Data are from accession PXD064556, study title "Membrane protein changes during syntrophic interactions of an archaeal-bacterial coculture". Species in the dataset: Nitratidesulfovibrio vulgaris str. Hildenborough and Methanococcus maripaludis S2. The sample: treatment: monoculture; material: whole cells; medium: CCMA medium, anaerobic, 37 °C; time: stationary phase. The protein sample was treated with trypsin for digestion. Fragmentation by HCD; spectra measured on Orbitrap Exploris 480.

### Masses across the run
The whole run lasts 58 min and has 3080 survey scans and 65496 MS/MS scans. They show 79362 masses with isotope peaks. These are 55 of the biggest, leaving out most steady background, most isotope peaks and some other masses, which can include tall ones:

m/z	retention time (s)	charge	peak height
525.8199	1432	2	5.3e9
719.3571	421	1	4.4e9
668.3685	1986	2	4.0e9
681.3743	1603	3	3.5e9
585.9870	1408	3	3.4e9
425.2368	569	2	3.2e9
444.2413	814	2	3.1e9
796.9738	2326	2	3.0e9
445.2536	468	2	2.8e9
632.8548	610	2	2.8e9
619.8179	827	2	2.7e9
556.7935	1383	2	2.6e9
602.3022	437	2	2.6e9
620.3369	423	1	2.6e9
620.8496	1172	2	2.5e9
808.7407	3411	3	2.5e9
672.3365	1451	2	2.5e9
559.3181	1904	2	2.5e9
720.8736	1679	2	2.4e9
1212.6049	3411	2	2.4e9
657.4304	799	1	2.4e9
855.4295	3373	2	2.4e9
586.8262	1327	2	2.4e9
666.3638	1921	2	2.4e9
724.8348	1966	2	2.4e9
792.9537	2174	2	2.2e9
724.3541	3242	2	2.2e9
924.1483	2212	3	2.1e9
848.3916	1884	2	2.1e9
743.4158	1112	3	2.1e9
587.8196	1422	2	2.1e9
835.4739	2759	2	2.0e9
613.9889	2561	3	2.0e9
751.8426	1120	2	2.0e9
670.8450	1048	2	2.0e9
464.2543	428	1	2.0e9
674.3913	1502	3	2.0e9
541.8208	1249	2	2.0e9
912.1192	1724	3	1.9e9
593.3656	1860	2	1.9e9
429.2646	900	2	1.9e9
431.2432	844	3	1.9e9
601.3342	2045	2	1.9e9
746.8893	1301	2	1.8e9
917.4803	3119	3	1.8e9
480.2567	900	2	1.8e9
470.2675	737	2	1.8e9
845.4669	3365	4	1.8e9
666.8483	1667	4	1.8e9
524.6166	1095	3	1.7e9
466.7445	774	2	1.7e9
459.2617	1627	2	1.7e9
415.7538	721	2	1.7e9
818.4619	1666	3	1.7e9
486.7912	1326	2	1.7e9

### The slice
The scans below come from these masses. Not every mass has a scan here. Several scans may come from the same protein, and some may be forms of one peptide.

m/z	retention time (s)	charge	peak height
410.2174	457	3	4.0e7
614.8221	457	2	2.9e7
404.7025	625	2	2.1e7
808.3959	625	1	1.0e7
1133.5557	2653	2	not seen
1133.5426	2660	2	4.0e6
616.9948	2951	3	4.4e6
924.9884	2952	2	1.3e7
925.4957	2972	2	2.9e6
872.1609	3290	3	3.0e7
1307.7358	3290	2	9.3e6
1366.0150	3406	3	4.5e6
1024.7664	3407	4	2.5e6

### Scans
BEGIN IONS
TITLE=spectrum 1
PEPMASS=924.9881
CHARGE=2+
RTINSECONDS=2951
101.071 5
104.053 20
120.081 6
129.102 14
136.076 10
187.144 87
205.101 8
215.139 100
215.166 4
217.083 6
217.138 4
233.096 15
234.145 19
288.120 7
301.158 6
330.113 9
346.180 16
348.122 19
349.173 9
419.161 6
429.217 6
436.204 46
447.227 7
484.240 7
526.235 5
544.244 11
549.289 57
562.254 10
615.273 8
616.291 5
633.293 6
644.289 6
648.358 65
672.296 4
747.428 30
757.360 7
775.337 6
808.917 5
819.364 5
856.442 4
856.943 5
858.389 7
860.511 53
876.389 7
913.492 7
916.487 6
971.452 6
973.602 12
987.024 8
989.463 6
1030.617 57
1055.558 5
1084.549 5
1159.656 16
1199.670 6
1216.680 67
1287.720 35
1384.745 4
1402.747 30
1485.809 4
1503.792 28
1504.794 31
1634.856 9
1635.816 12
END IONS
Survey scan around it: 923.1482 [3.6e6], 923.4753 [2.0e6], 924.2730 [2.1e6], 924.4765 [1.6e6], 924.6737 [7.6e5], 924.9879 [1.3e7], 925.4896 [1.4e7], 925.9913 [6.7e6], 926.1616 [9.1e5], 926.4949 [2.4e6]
Marked peaks: b2 = 215.139, a2 = 187.144, y12 = 1216.680, y6 = 648.358, y10 = 1030.617, y5 = 549.289, y8 = 860.511, y4 = 436.204, y13 = 1287.720, y15 M+1 = 1504.794, y7 = 747.428, y14 = 1402.747, y15 = 1503.792, Imm-M = 104.053, y2 = 234.145, internal MTD = 348.122, y11 = 1159.656, b3 = 346.180, internal MT = 233.096, y1-H2O = 129.102, y9 = 973.602, b5-H2O = 544.244, b5 = 562.254, internal MTD-H2O = 330.113, y3 = 349.173, internal MT-CO = 205.101, b4 = 447.227, internal TDA = 288.120, b10 = 989.463, internal MTDA = 419.161, b10-H2O = 971.452, internal TD = 217.083, b4-H2O = 429.217, b6 = 633.293, y16-H2O++ = 808.917, b8 = 819.364, y14-H2O = 1384.745
Hits:
1. TLMTDAGEGILVVLSDSK (prob. 0.99)
From: Roadblock/LAMTOR2 domain-containing protein (MMP1714, Q6LWJ5)

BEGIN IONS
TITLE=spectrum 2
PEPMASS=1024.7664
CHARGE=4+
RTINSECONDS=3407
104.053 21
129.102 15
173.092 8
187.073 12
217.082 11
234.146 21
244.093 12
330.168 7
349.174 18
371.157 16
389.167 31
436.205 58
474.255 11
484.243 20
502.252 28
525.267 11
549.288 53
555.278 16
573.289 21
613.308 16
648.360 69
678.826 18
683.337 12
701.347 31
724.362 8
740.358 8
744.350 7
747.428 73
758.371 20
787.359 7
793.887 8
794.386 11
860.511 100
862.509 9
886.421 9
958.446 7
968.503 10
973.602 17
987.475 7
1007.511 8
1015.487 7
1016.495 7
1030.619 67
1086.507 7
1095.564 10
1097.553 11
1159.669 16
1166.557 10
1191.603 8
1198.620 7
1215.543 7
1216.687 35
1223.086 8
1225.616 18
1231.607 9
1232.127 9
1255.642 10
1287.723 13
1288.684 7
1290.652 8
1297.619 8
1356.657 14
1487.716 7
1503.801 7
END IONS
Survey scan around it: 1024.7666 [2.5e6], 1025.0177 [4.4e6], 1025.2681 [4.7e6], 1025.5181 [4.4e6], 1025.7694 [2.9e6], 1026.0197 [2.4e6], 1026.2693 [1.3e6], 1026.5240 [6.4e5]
Relative to scan 1, this peptide measures about 2247.07 Da heavier. Shared peaks include that scan's y7, y8, y9, y10, y11, y12, y13 and y15.
Marked peaks: y8 = 860.511, y7 = 747.428, y6 = 648.360, y10 = 1030.619, y4 = 436.205, y5 = 549.288, y12 = 1216.687, b4 = 389.167, b7 = 701.347, b5 = 502.252, y2 = 234.146, Imm-M = 104.053, b6 = 573.289, b8 = 758.371, b5-H2O = 484.243, y3 = 349.174, b12 = 1225.616, y9 = 973.602, b6-H2O = 555.278, y11 = 1159.669, b4-H2O = 371.157, y1-H2O = 129.102, b13 = 1356.657, y13 = 1287.723, internal DA = 187.073, b7-H2O = 683.337, internal DAG = 244.093, a5 = 474.255, internal SE = 217.082, b11 = 1097.553, b10 = 968.503, y24++ = 1255.642, b22-NH3++ = 1166.557, b23++ = 1231.607, b8-H2O = 740.358, b23-NH3++ = 1223.086, b2 = 173.092, y15 = 1503.801, internal SEI = 330.168, b14 = 1487.716
Hits:
1. TASEIAQGPLEQMMVEAEFGKTLMTDAGEGILVVLSDSK (prob. 0.99)
From: Roadblock/LAMTOR2 domain-containing protein (MMP1714, Q6LWJ5)

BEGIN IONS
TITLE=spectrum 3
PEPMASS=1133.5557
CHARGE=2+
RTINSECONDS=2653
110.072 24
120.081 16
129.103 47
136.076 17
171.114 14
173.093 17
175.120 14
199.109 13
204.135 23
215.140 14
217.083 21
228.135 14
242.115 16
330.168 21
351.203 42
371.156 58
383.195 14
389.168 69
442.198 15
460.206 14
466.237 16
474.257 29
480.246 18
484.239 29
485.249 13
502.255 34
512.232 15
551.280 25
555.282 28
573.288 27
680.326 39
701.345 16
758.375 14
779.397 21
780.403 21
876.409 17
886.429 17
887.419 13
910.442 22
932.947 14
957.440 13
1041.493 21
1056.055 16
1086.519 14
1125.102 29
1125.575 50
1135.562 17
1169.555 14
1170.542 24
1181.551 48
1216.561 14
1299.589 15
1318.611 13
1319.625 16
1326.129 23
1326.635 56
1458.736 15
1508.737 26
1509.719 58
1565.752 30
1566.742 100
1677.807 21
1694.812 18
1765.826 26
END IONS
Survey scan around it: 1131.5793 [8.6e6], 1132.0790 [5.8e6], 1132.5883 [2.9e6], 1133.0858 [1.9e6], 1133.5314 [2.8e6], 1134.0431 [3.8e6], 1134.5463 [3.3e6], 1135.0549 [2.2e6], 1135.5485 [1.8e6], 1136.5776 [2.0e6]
Relative to scan 2, this peptide measures about 1829.94 Da lighter. Shared peaks include scan 2's b2, b4, b5, b6, b7 and b8.
Marked peaks: b4 = 389.168, b4-H2O = 371.156, y1-H2O = 129.103, y3 = 351.203, y6 = 680.326, b5 = 502.255, y14 = 1565.752, b5-H2O = 484.239, a5 = 474.257, b6-H2O = 555.282, b6 = 573.288, y13 = 1508.737, y5 = 551.280, y2 = 204.135, y8 = 910.442, internal SEI = 330.168, y7 M+1 = 780.403, y9 = 1041.493, y7 = 779.397, y4 = 480.246, b2 = 173.093, b7 = 701.345, b3-H2O = 242.115, Imm-F = 120.081, y10 = 1169.555, b8 = 758.375
Hits:
1. TASEIAQGPLEQMMVEAEFGK (prob. 0.90)
From: Roadblock/LAMTOR2 domain-containing protein (MMP1714, Q6LWJ5)

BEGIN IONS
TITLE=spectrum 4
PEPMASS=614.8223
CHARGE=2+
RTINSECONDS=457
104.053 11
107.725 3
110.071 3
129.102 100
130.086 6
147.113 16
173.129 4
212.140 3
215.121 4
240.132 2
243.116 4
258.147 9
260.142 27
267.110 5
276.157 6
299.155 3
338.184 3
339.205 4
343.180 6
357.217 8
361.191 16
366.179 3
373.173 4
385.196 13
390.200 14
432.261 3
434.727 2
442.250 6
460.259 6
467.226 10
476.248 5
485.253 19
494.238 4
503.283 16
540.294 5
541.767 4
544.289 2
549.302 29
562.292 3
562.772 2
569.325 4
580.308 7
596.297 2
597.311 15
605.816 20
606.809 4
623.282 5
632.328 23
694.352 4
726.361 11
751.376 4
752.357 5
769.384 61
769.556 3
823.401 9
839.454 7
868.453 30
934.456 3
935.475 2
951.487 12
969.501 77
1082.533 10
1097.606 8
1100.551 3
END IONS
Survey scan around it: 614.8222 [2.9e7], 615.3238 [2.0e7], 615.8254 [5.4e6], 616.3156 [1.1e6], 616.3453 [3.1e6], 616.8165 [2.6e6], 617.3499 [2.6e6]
Marked peaks: y1-H2O = 129.102, y8 = 969.501, y6 = 769.384, y7 = 868.453, y9++ = 549.302, b2 = 260.142, y5 = 632.328, p-H2O++ = 605.816, y8++ = 485.253, y4 = 503.283, y1 = 147.113, b3 = 361.191, b5 = 597.311, y3 = 390.200, y6++ = 385.196, y8-H2O = 951.487, Imm-M = 104.053, b6 = 726.361, b9 = 1082.533, internal TVHE = 467.226, y2-H2O = 258.147, y9 = 1097.606, b7 = 839.454, b4 = 460.259, y2 = 276.157, b3-H2O = 343.180, y1-NH3 = 130.086, b4-H2O = 442.250, y6-NH3 = 752.357, y8-H2O++ = 476.248, y9-H2O++ = 540.294, internal HE = 267.110, b9++ = 541.767, a5 = 569.325, y3-NH3 = 373.173, y6-H2O = 751.376, b2-NH3 = 243.116, internal HEIN = 494.238, internal TVH = 338.184, a4 = 432.261, Imm-H = 110.071, internal VHE = 366.179, y7++ = 434.727, b8-H2O = 935.475
Hits:
1. MKTVHEINEK (prob. 0.99)
From: CBS domain-containing protein (MMP1359, Q6LXJ1)

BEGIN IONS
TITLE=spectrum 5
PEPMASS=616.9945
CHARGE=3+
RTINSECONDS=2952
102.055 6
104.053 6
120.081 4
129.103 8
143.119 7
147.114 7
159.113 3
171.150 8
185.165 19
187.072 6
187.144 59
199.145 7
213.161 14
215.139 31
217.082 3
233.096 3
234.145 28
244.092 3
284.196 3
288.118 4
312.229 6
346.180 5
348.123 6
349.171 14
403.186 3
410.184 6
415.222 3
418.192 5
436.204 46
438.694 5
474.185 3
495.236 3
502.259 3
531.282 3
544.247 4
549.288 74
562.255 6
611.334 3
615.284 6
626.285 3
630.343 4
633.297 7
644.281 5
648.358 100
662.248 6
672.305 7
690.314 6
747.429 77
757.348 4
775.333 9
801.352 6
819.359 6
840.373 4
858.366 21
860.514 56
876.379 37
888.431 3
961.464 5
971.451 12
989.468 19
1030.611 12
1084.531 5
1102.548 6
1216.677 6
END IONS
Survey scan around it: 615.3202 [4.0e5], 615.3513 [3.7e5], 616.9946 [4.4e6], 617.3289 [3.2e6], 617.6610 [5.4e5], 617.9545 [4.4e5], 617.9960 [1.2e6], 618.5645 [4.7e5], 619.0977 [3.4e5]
The same neutral mass as scan 1, in a different charge state and at about the same time. Recurring here: that scan's y3, y4, y5, y6, y7, y8, y10 and y12.
Marked peaks: y6 = 648.358, y7 = 747.429, y5 = 549.288, a2 = 187.144, y8 = 860.514, y4 = 436.204, b9 = 876.379, b2 = 215.139, y2 = 234.145, b9-H2O = 858.366, internal LV-CO = 185.165, b10 = 989.468, y3 = 349.171, internal LV = 213.161, b10-H2O = 971.451, y10 = 1030.611, internal VV-CO = 171.150, y1-H2O = 129.103, b6 = 633.297, internal VV = 199.145, b7-H2O = 672.305, y1 = 147.114, b11 = 1102.548, b6-H2O = 615.284, internal MTD = 348.123, b5 = 562.255, y12 = 1216.677, b8 = 819.359, internal LVV = 312.229, b8-H2O = 801.352, b7 = 690.314, Imm-E = 102.055, Imm-M = 104.053, internal DA = 187.072, a10 = 961.464, b3 = 346.180, b11-H2O = 1084.531, y4-H2O = 418.192, b5-H2O = 544.247, y6-H2O = 630.343, internal TDA = 288.118, internal LSDS = 403.186, internal DAG = 244.092, internal VLSD = 415.222, y5-H2O = 531.282, internal MT = 233.096, internal GIL = 284.196, internal TD = 217.082
Hits:
1. TLMTDAGEGILVVLSDSK (prob. 0.99)
From: Roadblock/LAMTOR2 domain-containing protein (MMP1714, Q6LWJ5)

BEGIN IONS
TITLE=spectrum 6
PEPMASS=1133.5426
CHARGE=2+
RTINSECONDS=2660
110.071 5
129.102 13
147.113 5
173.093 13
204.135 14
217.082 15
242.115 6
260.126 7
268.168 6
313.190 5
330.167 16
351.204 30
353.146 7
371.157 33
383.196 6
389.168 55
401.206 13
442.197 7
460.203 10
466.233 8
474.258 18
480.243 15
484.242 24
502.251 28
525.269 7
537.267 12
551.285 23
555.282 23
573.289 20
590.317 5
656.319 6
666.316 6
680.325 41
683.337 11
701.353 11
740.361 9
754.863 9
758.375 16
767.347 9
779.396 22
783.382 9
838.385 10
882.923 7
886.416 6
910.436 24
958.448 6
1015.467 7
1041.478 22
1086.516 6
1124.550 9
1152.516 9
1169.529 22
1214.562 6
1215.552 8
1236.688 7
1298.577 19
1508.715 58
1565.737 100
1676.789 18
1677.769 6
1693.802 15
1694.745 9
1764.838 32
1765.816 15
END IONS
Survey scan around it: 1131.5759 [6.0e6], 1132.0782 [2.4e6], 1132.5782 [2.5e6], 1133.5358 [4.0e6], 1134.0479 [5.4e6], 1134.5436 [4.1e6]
Same precursor as scan 3 and at about the same time. The peaks in common include scan 3's y5, y6, y7, y8, y9, y10, y13 and y14.
Marked peaks: y14 = 1565.737, y13 = 1508.715, b4 = 389.168, y6 = 680.325, b4-H2O = 371.157, y16 = 1764.838, y3 = 351.204, b5 = 502.251, b5-H2O = 484.242, y8 = 910.436, y5 = 551.285, b6-H2O = 555.282, y10 = 1169.529, y9 = 1041.478, y7 = 779.396, b6 = 573.289, y11 = 1298.577, a5 = 474.258, y15-NH3 = 1676.789, b8 = 758.375, internal SEI = 330.167, y4 = 480.243, internal SE = 217.082, y15 = 1693.802, y2 = 204.135, b2 = 173.093, internal ASEI = 401.206, y1-H2O = 129.102, b7-H2O = 683.337, b7 = 701.353, p-H2O++ = 1124.550, b8-H2O = 740.361, y14++ = 783.382, y13++ = 754.863, y10-NH3 = 1152.516, b3 = 260.126, y16++ = 882.923, internal GPL = 268.168, b3-H2O = 242.115, y1 = 147.113, internal IAQ = 313.190
Hits:
1. TASEIAQGPLEQMMVEAEFGK (prob. 0.99)
From: Roadblock/LAMTOR2 domain-containing protein (MMP1714, Q6LWJ5)

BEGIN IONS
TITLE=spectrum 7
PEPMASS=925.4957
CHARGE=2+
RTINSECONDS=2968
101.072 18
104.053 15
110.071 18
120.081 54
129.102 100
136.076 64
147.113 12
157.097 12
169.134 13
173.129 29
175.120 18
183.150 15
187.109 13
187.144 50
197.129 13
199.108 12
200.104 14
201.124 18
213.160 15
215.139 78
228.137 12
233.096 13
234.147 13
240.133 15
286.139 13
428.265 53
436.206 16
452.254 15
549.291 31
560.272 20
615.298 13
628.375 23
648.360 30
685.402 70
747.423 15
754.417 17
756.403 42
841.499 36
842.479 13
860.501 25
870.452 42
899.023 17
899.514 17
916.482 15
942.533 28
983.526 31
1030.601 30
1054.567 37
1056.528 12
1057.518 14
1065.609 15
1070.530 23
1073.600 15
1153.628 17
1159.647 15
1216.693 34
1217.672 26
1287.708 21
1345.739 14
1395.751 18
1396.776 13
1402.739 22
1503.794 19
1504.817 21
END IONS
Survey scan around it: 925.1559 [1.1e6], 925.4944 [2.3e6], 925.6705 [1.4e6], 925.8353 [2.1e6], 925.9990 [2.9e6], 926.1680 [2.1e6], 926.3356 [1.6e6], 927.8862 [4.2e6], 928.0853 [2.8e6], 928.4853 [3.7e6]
Marked peaks: y1-H2O = 129.102, b2 = 215.139, a2 = 187.144, y12 = 1216.693, y5 = 549.291, y10 = 1030.601, y6 = 648.360, y8 = 860.501, y14 = 1402.739, y13 = 1287.708, y15 = 1503.794, b14-H2O = 1395.751, y4 = 436.206, p-NH3++ = 916.482, Imm-M = 104.053, y11 = 1159.647, y7 = 747.423, y2 = 234.147, b2-H2O = 197.129, y1 = 147.113
Hits:
1. TLMTDAGEGILVVLSDSK at M+1 (prob. 0.99)
From: Roadblock/LAMTOR2 domain-containing protein (MMP1714, Q6LWJ5)

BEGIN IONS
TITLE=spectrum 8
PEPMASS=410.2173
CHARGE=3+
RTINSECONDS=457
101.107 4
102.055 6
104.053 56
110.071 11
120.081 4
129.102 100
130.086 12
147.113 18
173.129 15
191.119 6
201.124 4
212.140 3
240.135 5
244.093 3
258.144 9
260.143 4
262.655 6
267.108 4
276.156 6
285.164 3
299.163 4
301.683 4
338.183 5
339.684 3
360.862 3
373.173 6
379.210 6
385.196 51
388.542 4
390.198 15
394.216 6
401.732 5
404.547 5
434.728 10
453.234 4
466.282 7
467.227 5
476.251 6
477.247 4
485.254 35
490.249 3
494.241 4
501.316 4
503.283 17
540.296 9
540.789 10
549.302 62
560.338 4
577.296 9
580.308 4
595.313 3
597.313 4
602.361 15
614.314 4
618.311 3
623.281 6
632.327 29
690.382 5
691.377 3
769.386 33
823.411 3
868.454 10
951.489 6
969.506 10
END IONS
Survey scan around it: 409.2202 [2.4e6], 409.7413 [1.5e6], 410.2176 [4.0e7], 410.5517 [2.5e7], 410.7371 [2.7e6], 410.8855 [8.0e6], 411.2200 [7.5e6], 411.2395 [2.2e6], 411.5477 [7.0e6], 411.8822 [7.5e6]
Same neutral mass as scan 4, at another charge and at about the same time. The peaks in common include that scan's y5, y6, y6++, y7, y7++, y8, y8++ and y9++.
Marked peaks: y1-H2O = 129.102, y9++ = 549.302, Imm-M = 104.053, y6++ = 385.196, y8++ = 485.254, y6 = 769.386, y5 = 632.327, y1 = 147.113, y4 = 503.283, internal TV-CO = 173.129, y3 = 390.198, y1-NH3 = 130.086, Imm-H = 110.071, y7++ = 434.728, y9-NH3++ = 540.789, y8 = 969.506, y7 = 868.454, y9-H2O++ = 540.296, y2-H2O = 258.144, Imm-E = 102.055, y8-H2O = 951.489, y8-H2O++ = 476.251, y2 = 276.156, y3-NH3 = 373.173, internal TVHE = 467.227, internal TVH = 338.183, internal HE = 267.108, y5-H2O = 614.314, b2 = 260.143, Imm-K = 101.107, internal TV = 201.124, b8++ = 477.247, b5++ = 299.163, b5 = 597.313, internal NE = 244.093
Hits:
1. MKTVHEINEK (prob. 0.99)
From: CBS domain-containing protein (MMP1359, Q6LXJ1)

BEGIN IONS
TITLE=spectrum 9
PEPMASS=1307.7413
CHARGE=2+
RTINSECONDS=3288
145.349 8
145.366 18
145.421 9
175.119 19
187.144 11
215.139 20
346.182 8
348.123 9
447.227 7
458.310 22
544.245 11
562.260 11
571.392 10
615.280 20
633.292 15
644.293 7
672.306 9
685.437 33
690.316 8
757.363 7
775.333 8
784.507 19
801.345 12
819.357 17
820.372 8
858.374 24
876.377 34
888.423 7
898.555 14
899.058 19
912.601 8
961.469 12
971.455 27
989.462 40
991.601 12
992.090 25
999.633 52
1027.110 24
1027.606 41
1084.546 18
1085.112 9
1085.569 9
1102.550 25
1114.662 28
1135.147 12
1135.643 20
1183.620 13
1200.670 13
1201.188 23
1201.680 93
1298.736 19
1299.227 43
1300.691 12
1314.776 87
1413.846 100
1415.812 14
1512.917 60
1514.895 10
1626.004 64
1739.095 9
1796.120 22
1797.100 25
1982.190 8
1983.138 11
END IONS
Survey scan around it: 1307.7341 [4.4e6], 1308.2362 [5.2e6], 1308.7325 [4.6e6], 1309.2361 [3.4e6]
Relative to scan 5, this peptide measures about 765.51 Da heavier. Shared peaks include scan 5's b3, b5, b6, b7, b8, b9, b10 and b11. Moved by the same mass: scan 5's y1 to 912.601 (y8 here), y2 to 999.633 (y9 here), y3 to 1114.662 (y10 here), y5 to 1314.776 (y12 here), y6 to 1413.846 (y13 here).
Marked peaks: y13 = 1413.846, y11 = 1201.680, y12 = 1314.776, y15 = 1626.004, y14 = 1512.917, y9 = 999.633, p-NH3++ = 1299.227, y20++ M+1 = 1027.606, b10 = 989.462, b9 = 876.377, y6 = 685.437, y10 = 1114.662, b10-H2O = 971.455, b11 = 1102.550, y20++ = 1027.110, b9-H2O = 858.374, y4 = 458.310, y17 = 1796.120, b2 = 215.139, y22++ M+1 = 1135.643, b6-H2O = 615.280, y1 = 175.119, p-H2O++ = 1298.736, y7 = 784.507, y17++ M+1 = 899.058, b11-H2O = 1084.546, b8 = 819.357, b6 = 633.292, y17++ = 898.555, y23++ = 1200.670, b12-H2O = 1183.620, b8-H2O = 801.345, y22++ = 1135.147, y19++ = 991.601, a10 = 961.469, b13 = 1300.691, b5-H2O = 544.245, a2 = 187.144, b5 = 562.260, y5 = 571.392, b7-H2O = 672.306, internal MTD = 348.123, y16 = 1739.095, y19 = 1982.190, y8 = 912.601, b7 = 690.316, b3 = 346.182, b4 = 447.227
Hits:
1. TLMTDAGEGILVVLSDSKVNLGLIR (prob. 0.90)
From: Roadblock/LAMTOR2 domain-containing protein (MMP1714, Q6LWJ5)

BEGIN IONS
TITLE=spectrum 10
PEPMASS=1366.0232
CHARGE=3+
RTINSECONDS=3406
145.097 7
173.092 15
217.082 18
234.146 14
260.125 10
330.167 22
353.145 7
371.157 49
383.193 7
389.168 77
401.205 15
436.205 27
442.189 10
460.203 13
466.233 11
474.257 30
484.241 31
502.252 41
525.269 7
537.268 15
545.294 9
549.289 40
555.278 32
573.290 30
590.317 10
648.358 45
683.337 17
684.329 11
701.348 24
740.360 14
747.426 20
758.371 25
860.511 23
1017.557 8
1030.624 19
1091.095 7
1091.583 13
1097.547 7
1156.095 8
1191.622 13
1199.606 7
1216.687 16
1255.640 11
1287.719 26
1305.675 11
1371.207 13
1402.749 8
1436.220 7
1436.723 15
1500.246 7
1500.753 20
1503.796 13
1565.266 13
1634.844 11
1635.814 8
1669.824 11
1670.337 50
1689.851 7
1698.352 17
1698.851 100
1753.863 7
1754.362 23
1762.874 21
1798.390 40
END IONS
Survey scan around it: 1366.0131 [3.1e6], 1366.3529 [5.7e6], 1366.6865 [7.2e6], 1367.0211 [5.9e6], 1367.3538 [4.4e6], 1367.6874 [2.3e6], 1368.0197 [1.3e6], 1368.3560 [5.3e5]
Same neutral mass as scan 2, at another charge and at about the same time. Shared peaks include scan 2's y6, y7, y8, y10, y12, y13, y15 and y24++.
Marked peaks: b4 = 389.168, b4-H2O = 371.157, y6 = 648.358, b5 = 502.252, y5 = 549.289, b6-H2O = 555.278, b5-H2O = 484.241, b6 = 573.290, a5 = 474.257, y4 = 436.205, y13 = 1287.719, b8 = 758.371, b7 = 701.348, y33-NH3++ M+1 = 1754.362, y8 = 860.511, internal SEI = 330.167, y7 = 747.426, y28++ M+1 = 1500.753, y10 = 1030.624, internal SE = 217.082, y32++ = 1698.352, b7-H2O = 683.337, y12 = 1216.687, b2 = 173.092, internal ASEI = 401.205, y27++ M+1 = 1436.723, b8-H2O = 740.360, y2 = 234.146, y15 = 1503.796, y24++ = 1255.640, b7-NH3 = 684.329, y16 = 1634.844, y31++ = 1669.824, b3 = 260.125, a6 = 545.294, y14 = 1402.749, y33-NH3++ = 1753.863, a2 = 145.097, y28++ = 1500.246, y27++ = 1436.220, b11 = 1097.547
Hits:
1. TASEIAQGPLEQMMVEAEFGKTLMTDAGEGILVVLSDSK (prob. 0.99)
From: Roadblock/LAMTOR2 domain-containing protein (MMP1714, Q6LWJ5)

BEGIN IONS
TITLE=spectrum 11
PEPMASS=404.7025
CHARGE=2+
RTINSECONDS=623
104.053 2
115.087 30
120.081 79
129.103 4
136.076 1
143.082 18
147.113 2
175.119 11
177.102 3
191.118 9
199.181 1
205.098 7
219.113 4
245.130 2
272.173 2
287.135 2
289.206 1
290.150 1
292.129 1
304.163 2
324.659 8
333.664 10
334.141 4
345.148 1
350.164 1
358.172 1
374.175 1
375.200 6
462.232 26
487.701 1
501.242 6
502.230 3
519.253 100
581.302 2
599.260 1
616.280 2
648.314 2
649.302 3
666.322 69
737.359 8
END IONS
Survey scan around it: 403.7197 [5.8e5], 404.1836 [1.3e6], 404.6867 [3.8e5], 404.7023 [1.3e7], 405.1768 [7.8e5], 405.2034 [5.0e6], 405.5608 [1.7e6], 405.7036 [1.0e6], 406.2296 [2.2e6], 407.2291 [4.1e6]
Marked peaks: y5 = 519.253, Imm-F = 120.081, y6 = 666.322, a2 = 115.087, y4 = 462.232, b2 = 143.082, y1 = 175.119, y6++ = 333.664, internal AF-CO = 191.118, y6-H2O++ = 324.659, y7 = 737.359, internal FG = 205.098, y5-H2O = 501.242, y3 = 375.200, internal AF = 219.113, internal FG-CO = 177.102, y5-NH3 = 502.230, y6-H2O = 648.314, y2 = 304.163, y2-NH3 = 287.135, internal FGS = 292.129, b3 = 290.150, y3-NH3 = 358.172
Hits:
1. AAFGSAER (prob. 0.99)
From: Roadblock/LAMTOR2 domain-containing protein (MMP1714, Q6LWJ5)

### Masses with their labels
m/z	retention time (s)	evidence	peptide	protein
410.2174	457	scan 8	MKTVHEINEK	CBS domain-containing protein (Q6LXJ1)
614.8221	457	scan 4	MKTVHEINEK	CBS domain-containing protein (Q6LXJ1)
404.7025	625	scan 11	AAFGSAER	Roadblock/LAMTOR2 domain-containing protein (Q6LWJ5)
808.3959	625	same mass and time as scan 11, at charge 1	AAFGSAER	Roadblock/LAMTOR2 domain-containing protein (Q6LWJ5)
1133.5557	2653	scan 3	TASEIAQGPLEQMMVEAEFGK	Roadblock/LAMTOR2 domain-containing protein (Q6LWJ5)
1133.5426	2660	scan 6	TASEIAQGPLEQMMVEAEFGK	Roadblock/LAMTOR2 domain-containing protein (Q6LWJ5)
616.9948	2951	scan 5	TLMTDAGEGILVVLSDSK	Roadblock/LAMTOR2 domain-containing protein (Q6LWJ5)
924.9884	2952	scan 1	TLMTDAGEGILVVLSDSK	Roadblock/LAMTOR2 domain-containing protein (Q6LWJ5)
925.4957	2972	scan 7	TLMTDAGEGILVVLSDSK at M+1	Roadblock/LAMTOR2 domain-containing protein (Q6LWJ5)
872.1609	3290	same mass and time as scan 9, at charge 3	TLMTDAGEGILVVLSDSKVNLGLIR	Roadblock/LAMTOR2 domain-containing protein (Q6LWJ5)
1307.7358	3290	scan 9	TLMTDAGEGILVVLSDSKVNLGLIR	Roadblock/LAMTOR2 domain-containing protein (Q6LWJ5)
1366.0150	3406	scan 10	TASEIAQGPLEQMMVEAEFGKTLMTDAGEGILVVLSDSK	Roadblock/LAMTOR2 domain-containing protein (Q6LWJ5)
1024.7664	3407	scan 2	TASEIAQGPLEQMMVEAEFGKTLMTDAGEGILVVLSDSK	Roadblock/LAMTOR2 domain-containing protein (Q6LWJ5)

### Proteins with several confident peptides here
- Scans 1, 2, 3, 5, 6, 7, 9, 10 and 11: 5 peptides of Roadblock/LAMTOR2 domain-containing protein (MMP1714, Q6LWJ5). These scans cover residues 47-100 of its 114 residues.